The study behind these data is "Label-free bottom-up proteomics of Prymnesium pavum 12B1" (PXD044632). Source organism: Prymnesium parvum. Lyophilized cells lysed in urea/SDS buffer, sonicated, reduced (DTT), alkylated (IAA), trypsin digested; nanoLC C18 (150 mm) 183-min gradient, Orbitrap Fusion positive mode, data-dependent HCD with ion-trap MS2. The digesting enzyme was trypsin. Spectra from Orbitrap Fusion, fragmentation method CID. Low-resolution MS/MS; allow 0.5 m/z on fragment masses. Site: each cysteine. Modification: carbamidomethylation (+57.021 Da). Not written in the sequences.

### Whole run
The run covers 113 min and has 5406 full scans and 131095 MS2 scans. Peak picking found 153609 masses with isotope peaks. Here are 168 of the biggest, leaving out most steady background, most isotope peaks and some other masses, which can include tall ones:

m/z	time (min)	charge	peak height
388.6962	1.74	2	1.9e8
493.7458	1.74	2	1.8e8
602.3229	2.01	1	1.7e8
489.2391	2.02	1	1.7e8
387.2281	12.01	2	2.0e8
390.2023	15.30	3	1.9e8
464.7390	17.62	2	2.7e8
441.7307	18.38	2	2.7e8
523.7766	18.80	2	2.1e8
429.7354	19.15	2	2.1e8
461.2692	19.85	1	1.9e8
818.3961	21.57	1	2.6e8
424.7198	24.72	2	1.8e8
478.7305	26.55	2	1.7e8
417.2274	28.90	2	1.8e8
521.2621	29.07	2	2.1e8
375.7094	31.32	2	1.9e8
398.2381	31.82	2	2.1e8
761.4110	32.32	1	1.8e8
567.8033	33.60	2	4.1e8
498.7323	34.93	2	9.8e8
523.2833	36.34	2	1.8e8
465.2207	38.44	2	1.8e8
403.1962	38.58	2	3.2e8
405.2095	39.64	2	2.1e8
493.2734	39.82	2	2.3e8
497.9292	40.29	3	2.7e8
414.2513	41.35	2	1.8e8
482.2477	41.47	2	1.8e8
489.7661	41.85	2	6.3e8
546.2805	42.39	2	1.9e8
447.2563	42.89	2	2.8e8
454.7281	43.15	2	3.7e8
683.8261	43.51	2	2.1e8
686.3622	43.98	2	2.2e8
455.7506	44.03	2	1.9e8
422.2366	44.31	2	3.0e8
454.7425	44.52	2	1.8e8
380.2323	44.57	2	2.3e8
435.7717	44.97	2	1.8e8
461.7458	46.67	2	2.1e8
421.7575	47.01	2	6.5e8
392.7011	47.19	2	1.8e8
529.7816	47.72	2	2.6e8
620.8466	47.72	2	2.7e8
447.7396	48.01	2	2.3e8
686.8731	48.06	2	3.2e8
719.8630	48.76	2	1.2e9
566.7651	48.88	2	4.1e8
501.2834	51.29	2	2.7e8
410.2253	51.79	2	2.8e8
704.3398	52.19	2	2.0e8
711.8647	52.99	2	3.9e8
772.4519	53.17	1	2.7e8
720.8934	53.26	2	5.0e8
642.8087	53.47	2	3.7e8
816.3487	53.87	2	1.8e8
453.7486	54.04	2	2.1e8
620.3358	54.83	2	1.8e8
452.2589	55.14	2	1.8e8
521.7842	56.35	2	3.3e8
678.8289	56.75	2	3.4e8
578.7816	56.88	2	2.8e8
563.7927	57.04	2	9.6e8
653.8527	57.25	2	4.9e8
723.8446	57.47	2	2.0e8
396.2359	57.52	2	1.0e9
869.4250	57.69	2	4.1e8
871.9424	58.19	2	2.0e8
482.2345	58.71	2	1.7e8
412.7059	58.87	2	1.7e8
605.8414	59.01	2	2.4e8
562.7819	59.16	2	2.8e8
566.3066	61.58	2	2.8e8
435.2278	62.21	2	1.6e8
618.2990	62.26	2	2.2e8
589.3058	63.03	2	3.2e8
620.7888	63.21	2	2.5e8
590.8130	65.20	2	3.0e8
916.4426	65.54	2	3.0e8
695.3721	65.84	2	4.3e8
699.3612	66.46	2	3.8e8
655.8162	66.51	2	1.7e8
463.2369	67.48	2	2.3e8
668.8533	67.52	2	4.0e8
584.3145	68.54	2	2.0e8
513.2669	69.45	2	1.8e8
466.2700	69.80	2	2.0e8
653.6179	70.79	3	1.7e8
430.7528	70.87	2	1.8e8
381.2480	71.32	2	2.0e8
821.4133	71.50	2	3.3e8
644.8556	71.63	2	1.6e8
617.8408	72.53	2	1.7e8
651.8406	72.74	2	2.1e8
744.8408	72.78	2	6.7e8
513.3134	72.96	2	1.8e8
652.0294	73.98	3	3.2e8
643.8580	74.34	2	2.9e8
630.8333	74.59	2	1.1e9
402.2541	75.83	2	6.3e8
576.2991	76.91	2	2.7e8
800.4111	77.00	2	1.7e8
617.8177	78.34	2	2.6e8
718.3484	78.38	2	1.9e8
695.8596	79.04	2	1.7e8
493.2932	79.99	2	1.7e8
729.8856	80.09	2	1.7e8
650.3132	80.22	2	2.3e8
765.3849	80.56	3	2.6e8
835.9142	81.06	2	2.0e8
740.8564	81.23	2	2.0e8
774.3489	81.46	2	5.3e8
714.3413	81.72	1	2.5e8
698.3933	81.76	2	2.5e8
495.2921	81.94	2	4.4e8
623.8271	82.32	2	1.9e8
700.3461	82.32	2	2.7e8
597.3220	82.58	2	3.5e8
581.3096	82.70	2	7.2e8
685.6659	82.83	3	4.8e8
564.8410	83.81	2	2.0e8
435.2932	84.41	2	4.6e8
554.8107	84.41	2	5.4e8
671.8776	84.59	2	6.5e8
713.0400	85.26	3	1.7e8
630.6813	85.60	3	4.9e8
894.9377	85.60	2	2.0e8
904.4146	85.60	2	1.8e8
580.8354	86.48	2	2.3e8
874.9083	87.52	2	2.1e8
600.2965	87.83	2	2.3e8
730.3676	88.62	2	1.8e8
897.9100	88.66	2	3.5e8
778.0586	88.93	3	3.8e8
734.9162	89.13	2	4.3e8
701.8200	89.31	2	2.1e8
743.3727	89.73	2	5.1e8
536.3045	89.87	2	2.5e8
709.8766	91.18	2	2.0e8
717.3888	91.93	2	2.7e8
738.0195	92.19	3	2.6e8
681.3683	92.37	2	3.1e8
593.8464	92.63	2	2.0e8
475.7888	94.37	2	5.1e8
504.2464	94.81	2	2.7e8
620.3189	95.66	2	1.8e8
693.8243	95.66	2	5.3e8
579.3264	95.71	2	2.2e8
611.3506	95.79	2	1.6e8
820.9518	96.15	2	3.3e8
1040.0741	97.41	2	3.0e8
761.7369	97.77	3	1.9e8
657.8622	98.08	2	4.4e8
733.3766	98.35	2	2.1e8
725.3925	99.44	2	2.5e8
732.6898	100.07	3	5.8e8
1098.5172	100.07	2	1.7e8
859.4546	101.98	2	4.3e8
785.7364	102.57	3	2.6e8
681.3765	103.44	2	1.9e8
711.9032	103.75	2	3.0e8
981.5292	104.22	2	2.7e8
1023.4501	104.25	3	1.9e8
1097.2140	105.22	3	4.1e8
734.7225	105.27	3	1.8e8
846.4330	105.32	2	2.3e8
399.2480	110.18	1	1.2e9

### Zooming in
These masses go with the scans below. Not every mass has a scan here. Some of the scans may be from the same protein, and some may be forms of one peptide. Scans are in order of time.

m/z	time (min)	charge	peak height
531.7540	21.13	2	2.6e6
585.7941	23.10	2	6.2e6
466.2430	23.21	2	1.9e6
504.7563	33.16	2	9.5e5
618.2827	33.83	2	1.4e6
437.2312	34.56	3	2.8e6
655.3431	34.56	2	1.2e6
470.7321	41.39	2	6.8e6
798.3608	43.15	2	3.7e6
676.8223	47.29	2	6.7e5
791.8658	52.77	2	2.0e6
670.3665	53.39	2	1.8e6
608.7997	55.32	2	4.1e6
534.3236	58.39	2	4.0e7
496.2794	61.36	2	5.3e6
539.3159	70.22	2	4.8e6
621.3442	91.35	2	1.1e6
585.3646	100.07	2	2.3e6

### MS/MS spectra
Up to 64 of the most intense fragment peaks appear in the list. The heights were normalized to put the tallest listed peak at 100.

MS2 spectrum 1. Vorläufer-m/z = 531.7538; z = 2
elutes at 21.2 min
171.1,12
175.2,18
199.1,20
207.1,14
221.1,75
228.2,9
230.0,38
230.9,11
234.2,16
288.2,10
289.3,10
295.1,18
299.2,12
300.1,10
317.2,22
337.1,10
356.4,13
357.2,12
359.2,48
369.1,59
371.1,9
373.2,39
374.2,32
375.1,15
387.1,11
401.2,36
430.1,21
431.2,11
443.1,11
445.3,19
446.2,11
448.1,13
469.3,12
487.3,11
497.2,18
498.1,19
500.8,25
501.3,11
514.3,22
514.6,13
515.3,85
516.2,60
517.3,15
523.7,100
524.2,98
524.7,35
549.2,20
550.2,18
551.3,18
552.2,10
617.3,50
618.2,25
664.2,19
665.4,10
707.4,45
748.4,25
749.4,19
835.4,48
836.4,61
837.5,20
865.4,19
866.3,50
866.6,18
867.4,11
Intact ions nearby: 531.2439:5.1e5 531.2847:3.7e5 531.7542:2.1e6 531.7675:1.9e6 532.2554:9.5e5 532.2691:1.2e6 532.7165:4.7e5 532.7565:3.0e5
Identified fragments: nothing assigned
Top candidate: none found

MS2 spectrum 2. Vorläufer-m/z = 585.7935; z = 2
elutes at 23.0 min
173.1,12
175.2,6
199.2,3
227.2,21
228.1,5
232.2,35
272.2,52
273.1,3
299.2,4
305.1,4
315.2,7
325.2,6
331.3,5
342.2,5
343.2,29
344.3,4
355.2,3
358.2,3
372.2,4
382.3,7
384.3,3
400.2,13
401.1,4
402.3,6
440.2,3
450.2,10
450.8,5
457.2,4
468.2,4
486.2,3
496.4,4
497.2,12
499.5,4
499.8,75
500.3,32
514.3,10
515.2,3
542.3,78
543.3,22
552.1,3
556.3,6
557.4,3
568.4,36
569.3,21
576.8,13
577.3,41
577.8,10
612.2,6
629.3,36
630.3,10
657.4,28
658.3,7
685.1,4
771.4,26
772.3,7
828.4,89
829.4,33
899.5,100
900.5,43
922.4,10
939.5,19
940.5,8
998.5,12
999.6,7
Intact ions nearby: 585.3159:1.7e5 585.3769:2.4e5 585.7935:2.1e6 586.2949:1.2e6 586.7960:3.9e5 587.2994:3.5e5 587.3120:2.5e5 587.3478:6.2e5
Identified fragments:
175.2  y1 +R
232.2  y2 +G
331.3  y3 +V
542.3  y5 +PN
657.4  y6 +D
771.4  y7 +N
828.4  y8 +G
899.5  y9 +A
450.2  y9(2+)
998.5  y10 +V
499.8  y10(2+)
173.1  b2 +TA
272.2  b3 +V
343.2  b4 +A
400.2  b5 +G
514.3  b6 +N
629.3  b7 +D
939.5  b10 +PNV
325.2  b4-H2O
382.3  b5-H2O
496.4  b6-H2O
497.2  b6-NH3
612.2  b7-NH3
922.4  b10-NH3
315.2  a4
372.2  a5
577.3  prec-H2O(2+)
401.1  b5 M+1
515.2  b6 M+1
543.3  y5 M+1
630.3  b7 M+1
658.3  y6 M+1
772.3  y7 M+1
829.4  y8 M+1
900.5  y9 M+1
940.5  b10 M+1
999.6  y10 M+1
Top candidate: TAVAGNDPNVGR, 0.99
From: Arginine biosynthesis bifunctional protein ArgJ, mitochondrial (AB1Y20_013120, A0AB34IKJ5)

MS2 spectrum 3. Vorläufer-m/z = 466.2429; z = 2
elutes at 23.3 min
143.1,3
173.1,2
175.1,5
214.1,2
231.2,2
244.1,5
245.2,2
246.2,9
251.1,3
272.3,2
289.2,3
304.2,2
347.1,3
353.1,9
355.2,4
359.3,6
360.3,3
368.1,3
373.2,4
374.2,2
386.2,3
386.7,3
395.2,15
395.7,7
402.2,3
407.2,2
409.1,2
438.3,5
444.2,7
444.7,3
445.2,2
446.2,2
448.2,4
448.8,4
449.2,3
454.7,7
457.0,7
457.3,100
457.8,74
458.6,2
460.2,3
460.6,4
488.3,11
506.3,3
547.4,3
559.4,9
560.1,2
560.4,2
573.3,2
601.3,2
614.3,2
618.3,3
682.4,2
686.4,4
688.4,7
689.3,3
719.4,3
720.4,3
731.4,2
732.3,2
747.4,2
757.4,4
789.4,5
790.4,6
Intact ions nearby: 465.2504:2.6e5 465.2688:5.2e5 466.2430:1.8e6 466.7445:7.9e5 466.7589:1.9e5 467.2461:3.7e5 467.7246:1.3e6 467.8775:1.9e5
Identified fragments:
175.1  y1 +R
246.2  y2 +A
359.3  y3 +L
488.3  y4 +E
559.4  y5 +A
688.4  y6 +E
789.4  y7 +T
395.2  y7(2+)
143.1  b2 +AA
244.1  b3 +T
373.2  b4 +E
444.2  b5 +A
573.3  b6 +E
686.4  b7 +L
757.4  b8 +A
355.2  b4-H2O
457.3  prec-H2O(2+)
689.3  y6 M+1
Top candidate: AATEAELAR, 0.99
From: DUF1995 domain-containing protein (AB1Y20_005536, A0AB34J4G5)

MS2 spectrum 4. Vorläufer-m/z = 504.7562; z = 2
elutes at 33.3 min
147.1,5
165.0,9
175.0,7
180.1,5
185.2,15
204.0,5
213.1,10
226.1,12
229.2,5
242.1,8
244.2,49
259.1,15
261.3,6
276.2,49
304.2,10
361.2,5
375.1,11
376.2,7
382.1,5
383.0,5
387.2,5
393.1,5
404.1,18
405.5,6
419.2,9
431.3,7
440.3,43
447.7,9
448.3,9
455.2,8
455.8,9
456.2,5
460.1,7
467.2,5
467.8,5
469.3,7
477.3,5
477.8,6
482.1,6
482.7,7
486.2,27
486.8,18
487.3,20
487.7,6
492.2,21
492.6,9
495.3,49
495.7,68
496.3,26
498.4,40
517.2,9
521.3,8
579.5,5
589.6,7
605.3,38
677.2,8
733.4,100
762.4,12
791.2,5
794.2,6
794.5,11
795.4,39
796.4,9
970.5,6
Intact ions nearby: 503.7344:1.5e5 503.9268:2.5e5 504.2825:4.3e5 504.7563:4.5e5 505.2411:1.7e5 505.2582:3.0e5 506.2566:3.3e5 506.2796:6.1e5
Identified fragments:
175.0  y1 +R
304.2  y2 +E
492.2  y4 +ST
605.3  y5 +L
733.4  y6 +Q
431.3  y7(2+) +Q
276.2  b2 +FQ
404.1  b3 +Q
517.2  b4 +L
259.1  b2-NH3
495.7  prec-H2O(2+)
Top candidate: FQQLSTER, 0.99
From: Suppressor of forked domain-containing protein (AB1Y20_002334, A0AB34JAS5)

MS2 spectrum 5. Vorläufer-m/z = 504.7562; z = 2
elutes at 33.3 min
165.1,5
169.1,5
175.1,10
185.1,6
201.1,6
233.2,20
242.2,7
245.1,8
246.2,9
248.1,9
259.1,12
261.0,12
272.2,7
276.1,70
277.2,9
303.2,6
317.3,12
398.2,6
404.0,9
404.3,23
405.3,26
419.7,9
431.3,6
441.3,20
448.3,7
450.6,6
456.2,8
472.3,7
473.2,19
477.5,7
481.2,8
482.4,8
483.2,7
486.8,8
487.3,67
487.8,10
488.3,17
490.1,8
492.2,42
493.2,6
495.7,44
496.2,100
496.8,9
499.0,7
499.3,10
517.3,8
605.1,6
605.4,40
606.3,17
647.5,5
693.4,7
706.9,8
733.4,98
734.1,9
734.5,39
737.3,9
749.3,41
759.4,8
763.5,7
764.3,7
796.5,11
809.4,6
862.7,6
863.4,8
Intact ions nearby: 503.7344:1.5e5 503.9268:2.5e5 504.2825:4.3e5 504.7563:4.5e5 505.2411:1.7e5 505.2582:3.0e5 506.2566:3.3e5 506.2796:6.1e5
The same precursor as scan 4 and at about the same time. The peaks in common include that scan's b2, b3, b4, y1, y4, y5, y6 and y7(2+).
Identified fragments:
175.1  y1 +R
405.3  y3 +TE
492.2  y4 +S
605.4  y5 +L
303.2  y5(2+)
733.4  y6 +Q
431.3  y7(2+) +Q
276.1  b2 +FQ
404.3  b3 +Q
517.3  b4 +L
259.1  b2-NH3
499.3  b4-H2O
248.1  a2
496.2  prec-H2O(2+)
493.2  y4 M+1
606.3  y5 M+1
Top candidate: FQQLSTER, 0.99
From: Suppressor of forked domain-containing protein (AB1Y20_002334, A0AB34JAS5)

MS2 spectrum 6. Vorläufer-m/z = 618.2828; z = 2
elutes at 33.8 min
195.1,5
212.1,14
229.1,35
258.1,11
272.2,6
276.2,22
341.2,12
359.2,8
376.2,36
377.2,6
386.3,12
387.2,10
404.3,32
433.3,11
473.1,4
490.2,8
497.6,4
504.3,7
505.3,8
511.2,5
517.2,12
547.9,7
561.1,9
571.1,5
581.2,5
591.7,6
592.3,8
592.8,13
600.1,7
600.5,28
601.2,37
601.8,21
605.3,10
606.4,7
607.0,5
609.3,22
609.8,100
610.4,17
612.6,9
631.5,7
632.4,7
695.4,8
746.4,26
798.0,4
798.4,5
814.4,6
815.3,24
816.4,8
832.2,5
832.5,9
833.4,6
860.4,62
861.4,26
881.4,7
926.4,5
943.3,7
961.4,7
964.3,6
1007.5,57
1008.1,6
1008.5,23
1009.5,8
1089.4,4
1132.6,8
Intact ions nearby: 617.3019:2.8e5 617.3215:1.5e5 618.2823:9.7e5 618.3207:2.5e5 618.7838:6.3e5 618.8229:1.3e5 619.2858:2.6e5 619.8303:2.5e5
Identified fragments: nothing assigned
Top candidate: unidentified

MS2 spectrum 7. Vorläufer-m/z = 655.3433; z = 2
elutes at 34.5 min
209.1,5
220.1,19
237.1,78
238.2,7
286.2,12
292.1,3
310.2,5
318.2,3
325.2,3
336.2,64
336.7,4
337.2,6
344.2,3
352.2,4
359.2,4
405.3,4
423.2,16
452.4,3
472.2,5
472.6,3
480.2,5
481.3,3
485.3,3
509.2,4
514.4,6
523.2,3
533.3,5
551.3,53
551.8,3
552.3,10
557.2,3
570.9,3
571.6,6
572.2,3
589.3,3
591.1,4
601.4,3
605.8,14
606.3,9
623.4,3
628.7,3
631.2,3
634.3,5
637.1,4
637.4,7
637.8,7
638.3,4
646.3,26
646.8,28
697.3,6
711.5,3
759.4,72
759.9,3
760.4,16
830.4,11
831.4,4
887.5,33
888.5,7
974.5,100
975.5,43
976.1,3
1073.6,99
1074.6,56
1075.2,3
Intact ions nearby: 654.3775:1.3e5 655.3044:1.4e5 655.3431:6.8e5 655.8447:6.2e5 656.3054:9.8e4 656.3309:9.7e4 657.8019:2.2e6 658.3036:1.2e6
Identified fragments:
359.2  y3 +LAR
759.4  y7
830.4  y8 +A
887.5  y9 +G
974.5  y10 +S
1073.6  y11 +V
605.8  y12(2+) +H
237.1  b2 +VH
336.2  b3 +V
423.2  b4 +S
480.2  b5 +G
551.3  b6 +A
220.1  b2-NH3
318.2  b3-H2O
405.3  b4-H2O
533.3  b6-H2O
209.1  a2
646.3  prec-H2O(2+)
831.4  y8 M+1
888.5  y9 M+1
975.5  y10 M+1
1074.6  y11 M+1
Top candidate: VHVSGAPSSELAR, 0.99
From: Arginine biosynthesis bifunctional protein ArgJ, mitochondrial (AB1Y20_013120, A0AB34IKJ5)

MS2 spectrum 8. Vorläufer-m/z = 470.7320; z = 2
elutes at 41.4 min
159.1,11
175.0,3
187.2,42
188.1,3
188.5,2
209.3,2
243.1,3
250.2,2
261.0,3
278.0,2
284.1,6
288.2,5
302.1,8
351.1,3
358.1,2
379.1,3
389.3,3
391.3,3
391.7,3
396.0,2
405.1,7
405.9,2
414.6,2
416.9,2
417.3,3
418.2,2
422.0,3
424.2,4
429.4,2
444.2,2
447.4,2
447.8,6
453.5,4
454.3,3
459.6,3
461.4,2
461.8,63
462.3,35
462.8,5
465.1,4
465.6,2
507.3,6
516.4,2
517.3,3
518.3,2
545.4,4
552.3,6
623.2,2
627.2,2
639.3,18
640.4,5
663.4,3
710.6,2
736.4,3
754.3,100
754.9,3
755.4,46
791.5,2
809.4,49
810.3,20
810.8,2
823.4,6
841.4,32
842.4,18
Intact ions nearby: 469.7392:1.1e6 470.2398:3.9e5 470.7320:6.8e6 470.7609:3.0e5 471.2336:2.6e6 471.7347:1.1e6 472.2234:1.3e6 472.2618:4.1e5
Identified fragments:
424.2  y3 +YEI
552.3  y4 +K
639.3  y5 +S
754.3  y6 +D
841.4  y7 +S
187.2  b2 +VS
302.1  b3 +D
389.3  b4 +S
517.3  b5 +K
809.4  b7 +YE
243.1  y2-H2O
823.4  y7-H2O
284.1  b3-H2O
159.1  a2
461.8  prec-H2O(2+)
640.4  y5 M+1
810.3  b7 M+1
842.4  y7 M+1
Top candidate: VSDSKYEI, 0.99
From: AP complex mu/sigma subunit domain-containing protein (AB1Y20_011120, A0AB34IP27)

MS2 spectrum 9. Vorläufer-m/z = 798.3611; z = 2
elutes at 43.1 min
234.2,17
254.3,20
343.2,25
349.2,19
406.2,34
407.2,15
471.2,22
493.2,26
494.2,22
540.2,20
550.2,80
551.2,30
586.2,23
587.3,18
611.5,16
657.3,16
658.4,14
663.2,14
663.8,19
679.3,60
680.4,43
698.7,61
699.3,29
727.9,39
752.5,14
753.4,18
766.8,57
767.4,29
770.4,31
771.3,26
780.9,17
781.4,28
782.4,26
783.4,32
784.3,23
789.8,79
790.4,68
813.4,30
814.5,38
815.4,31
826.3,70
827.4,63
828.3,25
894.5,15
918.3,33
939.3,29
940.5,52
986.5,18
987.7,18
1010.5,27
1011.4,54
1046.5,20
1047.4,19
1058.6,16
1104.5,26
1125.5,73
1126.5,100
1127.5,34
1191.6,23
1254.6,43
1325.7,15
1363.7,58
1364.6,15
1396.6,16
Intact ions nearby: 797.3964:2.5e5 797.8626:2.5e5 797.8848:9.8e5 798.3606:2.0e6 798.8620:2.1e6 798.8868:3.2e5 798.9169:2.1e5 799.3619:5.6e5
Identified fragments:
234.2  y2 +SK
349.2  y3 +D
406.2  y4 +G
493.2  y5 +S
550.2  y6 +G
679.3  y7 +E
826.3  y8 +M[Oxidation]
939.3  y9 +L
1010.5  y10 +A
1125.5  y11 +D
343.2  b4
471.2  b5 +Q
586.2  b6 +D
657.3  b7 +A
770.4  b8 +L
1046.5  b10 +M[Oxidation]E
254.3  b3-H2O
752.5  b8-H2O
753.4  b8-NH3
789.8  prec-H2O(2+)
551.2  y6 M+1
Top candidate: VTAAQDALM[Oxidation]EGSGDSK, 0.99
From: AP complex mu/sigma subunit domain-containing protein (AB1Y20_011120, A0AB34IP27)

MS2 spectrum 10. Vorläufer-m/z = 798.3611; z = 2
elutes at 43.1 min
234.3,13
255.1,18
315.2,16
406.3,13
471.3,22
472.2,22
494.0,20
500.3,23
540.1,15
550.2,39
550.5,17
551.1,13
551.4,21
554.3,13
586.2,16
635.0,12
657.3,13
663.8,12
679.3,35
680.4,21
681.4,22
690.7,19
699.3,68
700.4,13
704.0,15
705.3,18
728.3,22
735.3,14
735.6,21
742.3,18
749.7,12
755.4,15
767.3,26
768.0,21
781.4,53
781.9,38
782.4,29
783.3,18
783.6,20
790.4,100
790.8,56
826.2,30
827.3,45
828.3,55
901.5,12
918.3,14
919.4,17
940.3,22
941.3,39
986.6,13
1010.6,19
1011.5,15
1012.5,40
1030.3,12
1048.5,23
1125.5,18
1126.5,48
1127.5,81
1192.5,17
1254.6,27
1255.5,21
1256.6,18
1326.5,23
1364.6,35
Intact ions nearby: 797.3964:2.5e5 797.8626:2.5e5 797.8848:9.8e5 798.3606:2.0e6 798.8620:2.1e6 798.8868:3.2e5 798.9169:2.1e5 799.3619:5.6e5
The same precursor as scan 9 and at about the same time. Shared peaks include that scan's b7, y2, y4, y6, y7, y8, y10 and y11.
Identified fragments:
234.3  y2 +SK
406.3  y4 +GD
550.2  y6 +GS
679.3  y7 +E
826.2  y8 +M[Oxidation]
1010.6  y10 +AL
1125.5  y11 +D
471.3  b5
586.2  b6 +D
657.3  b7 +A
315.2  a4
790.4  prec-NH3(2+)
1011.5  y10 M+1
Top candidate: VTAAQDALM[Oxidation]EGSGDSK, 0.99
From: AP complex mu/sigma subunit domain-containing protein (AB1Y20_011120, A0AB34IP27)

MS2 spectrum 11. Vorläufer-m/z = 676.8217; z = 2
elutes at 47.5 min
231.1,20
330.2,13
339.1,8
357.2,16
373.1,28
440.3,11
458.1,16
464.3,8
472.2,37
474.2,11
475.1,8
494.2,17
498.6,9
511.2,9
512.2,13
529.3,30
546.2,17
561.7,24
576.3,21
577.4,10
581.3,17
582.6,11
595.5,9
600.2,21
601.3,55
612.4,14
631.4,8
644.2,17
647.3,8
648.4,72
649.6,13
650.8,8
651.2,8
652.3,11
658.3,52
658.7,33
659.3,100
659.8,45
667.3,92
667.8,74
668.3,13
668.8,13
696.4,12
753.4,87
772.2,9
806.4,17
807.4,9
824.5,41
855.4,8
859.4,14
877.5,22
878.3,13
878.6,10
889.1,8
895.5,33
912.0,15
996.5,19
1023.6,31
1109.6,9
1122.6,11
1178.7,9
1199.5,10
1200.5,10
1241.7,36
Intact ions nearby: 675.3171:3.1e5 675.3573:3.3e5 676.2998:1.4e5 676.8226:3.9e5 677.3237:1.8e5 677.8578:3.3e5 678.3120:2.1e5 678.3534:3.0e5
Identified fragments:
494.2  y4
581.3  y5 +S
696.4  y6 +D
753.4  y7 +G
824.5  y8 +A
895.5  y9 +A
1023.6  y10 +Q
1122.6  y11 +V
231.1  b2 +TE
330.2  b3 +V
458.1  b4 +Q
529.3  b5 +A
600.2  b6 +A
772.2  b8 +GD
859.4  b9 +S
806.4  y8-H2O
440.3  b4-H2O
511.2  b5-H2O
512.2  b5-NH3
667.8  prec-H2O(2+)
Top candidate: TEVQAAGDSFTAR, 0.99
From: Coenzyme Q-binding protein COQ10 START domain-containing protein (AB1Y20_004824, A0AB34J0D4)

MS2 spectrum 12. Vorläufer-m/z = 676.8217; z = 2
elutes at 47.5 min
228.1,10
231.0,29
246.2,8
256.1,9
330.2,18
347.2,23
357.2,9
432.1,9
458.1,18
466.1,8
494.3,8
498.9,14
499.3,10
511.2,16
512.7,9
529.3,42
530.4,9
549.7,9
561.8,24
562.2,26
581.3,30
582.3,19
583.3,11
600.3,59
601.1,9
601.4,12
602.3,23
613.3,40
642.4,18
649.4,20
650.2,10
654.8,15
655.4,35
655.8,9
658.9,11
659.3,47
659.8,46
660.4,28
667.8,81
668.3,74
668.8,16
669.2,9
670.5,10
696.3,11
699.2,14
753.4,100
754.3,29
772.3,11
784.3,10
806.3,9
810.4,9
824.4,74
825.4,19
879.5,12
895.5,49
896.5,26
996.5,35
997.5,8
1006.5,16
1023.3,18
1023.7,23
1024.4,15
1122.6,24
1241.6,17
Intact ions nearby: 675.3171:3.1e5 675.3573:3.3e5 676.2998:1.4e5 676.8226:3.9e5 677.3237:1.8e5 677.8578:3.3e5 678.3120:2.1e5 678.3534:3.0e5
Same precursor as scan 11 and at about the same time. Shared peaks include that scan's b8, y4, y5, y6, y7, y8, y9 and y11.
Identified fragments:
246.2  y2 +AR
347.2  y3 +T
494.3  y4 +F
581.3  y5 +S
696.3  y6 +D
753.4  y7 +G
824.4  y8 +A
895.5  y9 +A
1122.6  y11 +VQ
561.8  y11(2+)
231.0  b2 +TE
330.2  b3 +V
529.3  b5 +QA
600.3  b6 +A
772.3  b8 +GD
1006.5  b10 +SF
228.1  y2-H2O
511.2  b5-H2O
667.8  prec-H2O(2+)
530.4  b5 M+1
754.3  y7 M+1
825.4  y8 M+1
896.5  y9 M+1
Top candidate: TEVQAAGDSFTAR, 0.99
From: Coenzyme Q-binding protein COQ10 START domain-containing protein (AB1Y20_004824, A0AB34J0D4)

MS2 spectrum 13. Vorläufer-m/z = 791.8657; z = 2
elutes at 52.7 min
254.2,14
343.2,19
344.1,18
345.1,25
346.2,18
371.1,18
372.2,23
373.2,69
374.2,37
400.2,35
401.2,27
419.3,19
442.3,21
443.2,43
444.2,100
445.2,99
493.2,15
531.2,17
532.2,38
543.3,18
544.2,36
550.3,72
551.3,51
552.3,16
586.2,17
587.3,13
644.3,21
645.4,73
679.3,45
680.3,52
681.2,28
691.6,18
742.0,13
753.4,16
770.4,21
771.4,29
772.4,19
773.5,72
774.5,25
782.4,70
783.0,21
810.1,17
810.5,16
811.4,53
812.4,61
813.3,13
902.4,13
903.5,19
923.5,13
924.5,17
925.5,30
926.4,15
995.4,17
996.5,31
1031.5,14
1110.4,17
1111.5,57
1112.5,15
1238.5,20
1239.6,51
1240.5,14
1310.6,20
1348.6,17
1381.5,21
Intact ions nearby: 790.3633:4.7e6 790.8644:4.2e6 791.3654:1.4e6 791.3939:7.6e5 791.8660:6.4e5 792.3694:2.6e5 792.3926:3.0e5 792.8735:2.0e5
Identified fragments:
493.2  y5
550.3  y6 +G
679.3  y7 +E
810.1  y8 +M
923.5  y9 +L
343.2  b4
586.2  b6 +QD
770.4  b8 +AL
254.2  b3-H2O
753.4  b8-NH3
443.2  a5
Top candidate: VTAAQDALMEGSGDSK picked at isotope +3, 0.45; VTAAQ[Deamidated]DALMEGSGDSK picked at isotope +2, 0.40; something unlisted, 0.15
Deamidation and a 13C precursor both add about 1 Da.
From: AP complex mu/sigma subunit domain-containing protein (AB1Y20_011120, A0AB34IP27)

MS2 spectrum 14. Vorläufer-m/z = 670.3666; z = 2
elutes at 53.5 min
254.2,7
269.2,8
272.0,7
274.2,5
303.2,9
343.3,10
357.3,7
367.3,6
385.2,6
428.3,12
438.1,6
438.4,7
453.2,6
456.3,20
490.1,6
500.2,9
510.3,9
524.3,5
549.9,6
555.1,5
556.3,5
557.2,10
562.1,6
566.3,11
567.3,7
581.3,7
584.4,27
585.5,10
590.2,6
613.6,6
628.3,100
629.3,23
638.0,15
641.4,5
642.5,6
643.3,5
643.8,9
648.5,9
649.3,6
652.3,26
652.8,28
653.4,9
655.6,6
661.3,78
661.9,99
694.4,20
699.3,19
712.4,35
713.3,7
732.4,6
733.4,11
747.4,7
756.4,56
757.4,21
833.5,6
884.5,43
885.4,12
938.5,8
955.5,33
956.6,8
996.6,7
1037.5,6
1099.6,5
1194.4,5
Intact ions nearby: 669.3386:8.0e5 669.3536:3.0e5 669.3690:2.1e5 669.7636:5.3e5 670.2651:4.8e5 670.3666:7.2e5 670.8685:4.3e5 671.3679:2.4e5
Identified fragments:
303.2  y2 +QR
628.3  y5 +PEV
699.3  y6 +A
756.4  y7 +G
884.5  y8 +Q
955.5  y9 +A
272.0  b3 +LSA
456.3  b5 +LA
584.4  b6 +Q
641.4  b7 +G
712.4  b8 +A
1037.5  b11 +PEV
254.2  b3-H2O
367.3  b4-H2O
438.4  b5-H2O
566.3  b6-H2O
694.4  b8-H2O
357.3  a4
428.3  a5
556.3  a6
661.3  prec-H2O(2+)
585.5  b6 M+1
629.3  y5 M+1
713.3  b8 M+1
757.4  y7 M+1
885.4  y8 M+1
956.6  y9 M+1
Top candidate: LSALAQGAPEVQR, 0.99
From: Magnesium transporter (AB1Y20_023432, A0AB34JD86)

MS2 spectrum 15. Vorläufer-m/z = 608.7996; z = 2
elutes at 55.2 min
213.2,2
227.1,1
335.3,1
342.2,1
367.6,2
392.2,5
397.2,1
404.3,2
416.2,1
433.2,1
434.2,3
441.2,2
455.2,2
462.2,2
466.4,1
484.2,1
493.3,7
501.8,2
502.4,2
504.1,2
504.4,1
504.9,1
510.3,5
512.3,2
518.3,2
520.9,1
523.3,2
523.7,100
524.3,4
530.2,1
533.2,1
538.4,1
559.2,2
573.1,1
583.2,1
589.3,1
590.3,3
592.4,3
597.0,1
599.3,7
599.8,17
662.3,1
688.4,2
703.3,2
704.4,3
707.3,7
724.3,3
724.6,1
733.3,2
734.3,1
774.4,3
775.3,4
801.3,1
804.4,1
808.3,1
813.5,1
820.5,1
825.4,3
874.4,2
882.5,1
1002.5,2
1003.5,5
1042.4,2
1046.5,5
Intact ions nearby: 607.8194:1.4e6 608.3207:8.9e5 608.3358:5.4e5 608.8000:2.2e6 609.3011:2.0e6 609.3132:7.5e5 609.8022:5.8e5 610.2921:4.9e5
Identified fragments:
392.2  y3 +GCR
493.3  y4 +T
592.4  y5 +V
707.3  y6 +D
1046.5  y9 +PEL
523.7  y9(2+)
510.3  b5
724.3  b7 +DV
825.4  b8 +T
599.8  prec-H2O(2+)
Top candidate: VAPELDVTGCR, 0.99
From: Arginine biosynthesis bifunctional protein ArgJ, mitochondrial (AB1Y20_013120, A0AB34IKJ5)

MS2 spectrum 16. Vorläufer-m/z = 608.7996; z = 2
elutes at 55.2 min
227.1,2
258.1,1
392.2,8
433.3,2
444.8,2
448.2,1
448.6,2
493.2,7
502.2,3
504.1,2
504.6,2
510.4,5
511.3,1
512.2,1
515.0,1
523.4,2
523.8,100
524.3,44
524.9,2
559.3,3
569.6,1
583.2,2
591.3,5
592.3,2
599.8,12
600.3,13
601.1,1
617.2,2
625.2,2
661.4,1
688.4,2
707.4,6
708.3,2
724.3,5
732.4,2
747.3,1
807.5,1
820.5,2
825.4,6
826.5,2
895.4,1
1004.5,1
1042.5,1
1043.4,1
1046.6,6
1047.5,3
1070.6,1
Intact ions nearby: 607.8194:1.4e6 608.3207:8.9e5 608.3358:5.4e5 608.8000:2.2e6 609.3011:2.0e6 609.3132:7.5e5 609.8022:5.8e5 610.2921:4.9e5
Same precursor as scan 15 and at about the same time. The peaks in common include that scan's b5, b7, b8, y3, y4, y6, y9 and y9(2+).
Identified fragments:
392.2  y3 +GCR
493.2  y4 +T
707.4  y6 +DV
1046.6  y9 +PEL
523.8  y9(2+)
559.3  y10(2+) +A
510.4  b5
724.3  b7 +DV
825.4  b8 +T
599.8  prec-H2O(2+)
511.3  b5 M+1
708.3  y6 M+1
826.5  b8 M+1
1047.5  y9 M+1
Top candidate: VAPELDVTGCR, 0.99
From: Arginine biosynthesis bifunctional protein ArgJ, mitochondrial (AB1Y20_013120, A0AB34IKJ5)

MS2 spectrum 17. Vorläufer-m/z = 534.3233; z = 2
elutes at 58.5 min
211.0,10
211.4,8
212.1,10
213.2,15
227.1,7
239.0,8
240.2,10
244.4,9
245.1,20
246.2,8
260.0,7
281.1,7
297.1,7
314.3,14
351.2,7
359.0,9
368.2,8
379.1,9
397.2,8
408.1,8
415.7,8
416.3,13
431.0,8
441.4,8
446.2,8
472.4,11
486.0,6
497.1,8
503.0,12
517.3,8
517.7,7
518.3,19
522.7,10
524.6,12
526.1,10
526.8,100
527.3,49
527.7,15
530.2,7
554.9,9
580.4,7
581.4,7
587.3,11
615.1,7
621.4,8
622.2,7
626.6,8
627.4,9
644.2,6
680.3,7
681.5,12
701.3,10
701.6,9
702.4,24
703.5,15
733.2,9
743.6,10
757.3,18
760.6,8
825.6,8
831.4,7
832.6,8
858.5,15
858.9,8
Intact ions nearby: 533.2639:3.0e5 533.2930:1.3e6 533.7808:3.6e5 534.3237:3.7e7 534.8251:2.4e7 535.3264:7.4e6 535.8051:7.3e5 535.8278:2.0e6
Identified fragments: nothing assigned
Top candidate: unknown

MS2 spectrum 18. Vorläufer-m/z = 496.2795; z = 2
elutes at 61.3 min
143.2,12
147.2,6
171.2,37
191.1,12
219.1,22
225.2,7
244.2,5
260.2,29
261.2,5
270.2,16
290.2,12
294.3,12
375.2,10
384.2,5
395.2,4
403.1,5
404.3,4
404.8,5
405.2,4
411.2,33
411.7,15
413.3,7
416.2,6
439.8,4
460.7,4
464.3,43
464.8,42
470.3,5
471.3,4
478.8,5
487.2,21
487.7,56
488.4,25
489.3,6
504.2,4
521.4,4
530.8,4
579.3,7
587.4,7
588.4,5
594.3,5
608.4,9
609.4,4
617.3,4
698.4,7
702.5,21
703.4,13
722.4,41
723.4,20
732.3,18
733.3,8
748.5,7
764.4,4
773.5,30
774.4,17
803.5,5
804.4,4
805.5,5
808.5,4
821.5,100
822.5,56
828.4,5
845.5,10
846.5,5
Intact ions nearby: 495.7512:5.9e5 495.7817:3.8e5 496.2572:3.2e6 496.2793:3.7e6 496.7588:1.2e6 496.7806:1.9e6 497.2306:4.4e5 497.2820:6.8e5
Identified fragments:
147.2  y1 +K
294.3  y2 +F
521.4  y4 +NL
608.4  y5 +S
722.4  y6 +N
821.5  y7 +V
411.2  y7(2+)
171.2  b2 +AV
270.2  b3 +V
384.2  b4 +N
471.3  b5 +S
698.4  b7 +NL
845.5  b8 +F
803.5  y7-H2O
828.4  b8-NH3
143.2  a2
487.7  prec-H2O(2+)
609.4  y5 M+1
723.4  y6 M+1
822.5  y7 M+1
846.5  b8 M+1
Top candidate: AVVNSNLFK, 0.99
From: Arginine biosynthesis bifunctional protein ArgJ, mitochondrial (AB1Y20_013120, A0AB34IKJ5)

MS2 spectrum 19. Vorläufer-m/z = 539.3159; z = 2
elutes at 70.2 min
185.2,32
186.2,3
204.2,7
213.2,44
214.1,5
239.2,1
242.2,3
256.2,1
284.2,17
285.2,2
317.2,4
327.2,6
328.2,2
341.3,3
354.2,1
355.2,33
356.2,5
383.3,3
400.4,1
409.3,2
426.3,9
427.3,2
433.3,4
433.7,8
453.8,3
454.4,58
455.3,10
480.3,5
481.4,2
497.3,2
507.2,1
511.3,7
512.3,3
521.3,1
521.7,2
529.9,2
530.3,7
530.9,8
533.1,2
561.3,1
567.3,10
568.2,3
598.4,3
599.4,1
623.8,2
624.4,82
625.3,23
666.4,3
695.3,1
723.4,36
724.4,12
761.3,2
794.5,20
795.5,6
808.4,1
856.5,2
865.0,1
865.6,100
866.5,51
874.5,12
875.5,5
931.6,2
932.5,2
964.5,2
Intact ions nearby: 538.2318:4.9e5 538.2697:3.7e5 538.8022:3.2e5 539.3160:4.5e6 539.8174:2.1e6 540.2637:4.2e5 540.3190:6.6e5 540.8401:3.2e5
Identified fragments:
204.2  y2 +GK
317.2  y3 +L
480.3  y4 +Y
567.3  y5 +S
624.4  y6 +G
723.4  y7 +V
794.5  y8 +A
865.6  y9 +A
433.3  y9(2+)
964.5  y10 +V
213.2  b2 +LV
284.2  b3 +A
355.2  b4 +A
454.4  b5 +V
511.3  b6 +G
598.4  b7 +S
761.3  b8 +Y
874.5  b9 +L
931.6  b10 +G
185.2  a2
327.2  a4
426.3  a5
530.3  prec-H2O(2+)
356.2  b4 M+1
455.3  b5 M+1
512.3  b6 M+1
568.2  y5 M+1
599.4  b7 M+1
625.3  y6 M+1
724.4  y7 M+1
795.5  y8 M+1
866.5  y9 M+1
875.5  b9 M+1
Top candidate: LVAAVGSYLGK, 0.99
From: Arginine biosynthesis bifunctional protein ArgJ, mitochondrial (AB1Y20_013120, A0AB34IKJ5)

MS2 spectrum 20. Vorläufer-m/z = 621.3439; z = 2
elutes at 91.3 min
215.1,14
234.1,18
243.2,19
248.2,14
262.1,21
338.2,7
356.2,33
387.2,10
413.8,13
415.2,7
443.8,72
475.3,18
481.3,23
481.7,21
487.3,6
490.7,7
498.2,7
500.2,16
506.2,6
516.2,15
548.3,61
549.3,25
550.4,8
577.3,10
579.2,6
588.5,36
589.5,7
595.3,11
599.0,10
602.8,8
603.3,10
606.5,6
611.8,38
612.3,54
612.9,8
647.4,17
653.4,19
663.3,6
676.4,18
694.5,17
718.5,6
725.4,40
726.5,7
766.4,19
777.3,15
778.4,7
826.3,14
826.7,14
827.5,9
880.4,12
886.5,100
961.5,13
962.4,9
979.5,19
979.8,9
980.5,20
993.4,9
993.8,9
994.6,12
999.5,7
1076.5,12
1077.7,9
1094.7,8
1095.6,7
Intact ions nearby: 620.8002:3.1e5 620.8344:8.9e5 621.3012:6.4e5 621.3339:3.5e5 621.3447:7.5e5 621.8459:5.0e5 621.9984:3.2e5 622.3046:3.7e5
Identified fragments:
548.3  y4
647.4  y5 +V
718.5  y6 +A
886.5  y8 +PA
443.8  y8(2+)
999.5  y9 +L
500.2  y9(2+)
243.2  b2 +EL
356.2  b3 +L
595.3  b6 +PAA
694.5  b7 +V
1094.7  y10-H2O
338.2  b3-H2O
506.2  b5-H2O
577.3  b6-H2O
676.4  b7-H2O
215.1  a2
612.3  prec-H2O(2+)
549.3  y4 M+1
Top candidate: ELLPAAVPEFR, 0.99
From: Amine oxidase domain-containing protein (AB1Y20_009483, A0AB34K0F5)

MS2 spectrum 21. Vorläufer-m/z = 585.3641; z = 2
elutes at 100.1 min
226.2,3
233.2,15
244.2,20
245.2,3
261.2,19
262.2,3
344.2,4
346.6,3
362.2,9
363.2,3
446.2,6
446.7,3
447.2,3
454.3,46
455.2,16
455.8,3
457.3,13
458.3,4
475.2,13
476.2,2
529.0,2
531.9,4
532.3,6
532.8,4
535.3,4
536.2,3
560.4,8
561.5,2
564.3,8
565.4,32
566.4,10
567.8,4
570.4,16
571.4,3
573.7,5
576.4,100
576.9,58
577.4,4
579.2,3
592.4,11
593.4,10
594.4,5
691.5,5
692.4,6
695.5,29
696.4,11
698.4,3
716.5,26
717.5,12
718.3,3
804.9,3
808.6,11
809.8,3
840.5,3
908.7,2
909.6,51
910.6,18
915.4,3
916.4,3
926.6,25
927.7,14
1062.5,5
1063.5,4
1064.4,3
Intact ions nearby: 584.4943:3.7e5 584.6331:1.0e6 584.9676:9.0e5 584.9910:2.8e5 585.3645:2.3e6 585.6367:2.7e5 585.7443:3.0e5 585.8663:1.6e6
Identified fragments:
244.2  y2 +PK
454.3  y4 +PL
695.5  y6 +LQ
808.6  y7 +L
909.6  y8 +T
529.0  y9(2+) +F
261.2  b2 +LF
362.2  b3 +T
475.2  b4 +L
716.5  b6 +LQ
926.6  b8 +PL
226.2  y2-H2O
564.3  y5-H2O
565.4  y5-NH3
344.2  b3-H2O
457.3  b4-H2O
570.4  b5-H2O
698.4  b6-H2O
908.7  b8-H2O
233.2  a2
560.4  a5
576.4  prec-H2O(2+)
455.2  y4 M+1
458.3  b4-H2O M+1
476.2  b4 M+1
566.4  y5-NH3 M+1
571.4  b5-H2O M+1
696.4  y6 M+1
717.5  b6 M+1
809.8  y7 M+1
910.6  y8 M+1
927.7  b8 M+1
Top candidate: LFTLLQPLPK, 0.99
From: adenosine deaminase (AB1Y20_019026, A0AB34JTG5)

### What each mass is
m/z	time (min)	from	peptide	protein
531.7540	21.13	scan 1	unknown	-
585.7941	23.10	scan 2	TAVAGNDPNVGR	Arginine biosynthesis bifunctional protein ArgJ, mitochondrial (A0AB34IKJ5)
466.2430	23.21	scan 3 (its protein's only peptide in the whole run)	AATEAELAR	DUF1995 domain-containing protein (A0AB34J4G5) (rests on one peptide)
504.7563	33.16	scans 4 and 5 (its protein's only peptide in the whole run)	FQQLSTER	Suppressor of forked domain-containing protein (A0AB34JAS5) (rests on one peptide)
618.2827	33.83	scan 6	unknown	-
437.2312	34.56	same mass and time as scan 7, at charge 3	VHVSGAPSSELAR	Arginine biosynthesis bifunctional protein ArgJ, mitochondrial (A0AB34IKJ5)
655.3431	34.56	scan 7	VHVSGAPSSELAR	Arginine biosynthesis bifunctional protein ArgJ, mitochondrial (A0AB34IKJ5)
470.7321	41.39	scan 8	VSDSKYEI	AP complex mu/sigma subunit domain-containing protein (A0AB34IP27)
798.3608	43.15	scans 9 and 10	VTAAQDALM[Oxidation]EGSGDSK	AP complex mu/sigma subunit domain-containing protein (A0AB34IP27)
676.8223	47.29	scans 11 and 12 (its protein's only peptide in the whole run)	TEVQAAGDSFTAR	Coenzyme Q-binding protein COQ10 START domain-containing protein (A0AB34J0D4) (rests on one peptide)
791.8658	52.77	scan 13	VTAAQDALMEGSGDSK picked at isotope +3 (uncertain)	AP complex mu/sigma subunit domain-containing protein (A0AB34IP27)
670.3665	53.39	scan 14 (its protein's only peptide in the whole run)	LSALAQGAPEVQR	Magnesium transporter (A0AB34JD86) (rests on one peptide)
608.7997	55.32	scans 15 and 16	VAPELDVTGCR	Arginine biosynthesis bifunctional protein ArgJ, mitochondrial (A0AB34IKJ5)
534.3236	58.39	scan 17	unknown	-
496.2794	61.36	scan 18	AVVNSNLFK	Arginine biosynthesis bifunctional protein ArgJ, mitochondrial (A0AB34IKJ5)
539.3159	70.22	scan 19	LVAAVGSYLGK	Arginine biosynthesis bifunctional protein ArgJ, mitochondrial (A0AB34IKJ5)
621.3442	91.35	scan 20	ELLPAAVPEFR	Amine oxidase domain-containing protein (A0AB34K0F5)
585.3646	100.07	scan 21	LFTLLQPLPK	adenosine deaminase (A0AB34JTG5)

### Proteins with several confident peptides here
- Scans 2, 7, 15, 16, 18 and 19: 5 peptides of Arginine biosynthesis bifunctional protein ArgJ, mitochondrial (AB1Y20_013120, A0AB34IKJ5). These scans cover residues 332-344 and 349-391 of its 474 residues.
- Scans 8, 9, 10 and 13: 2 peptides of AP complex mu/sigma subunit domain-containing protein (AB1Y20_011120, A0AB34IP27). These scans cover residues 82-105 of its 105 residues.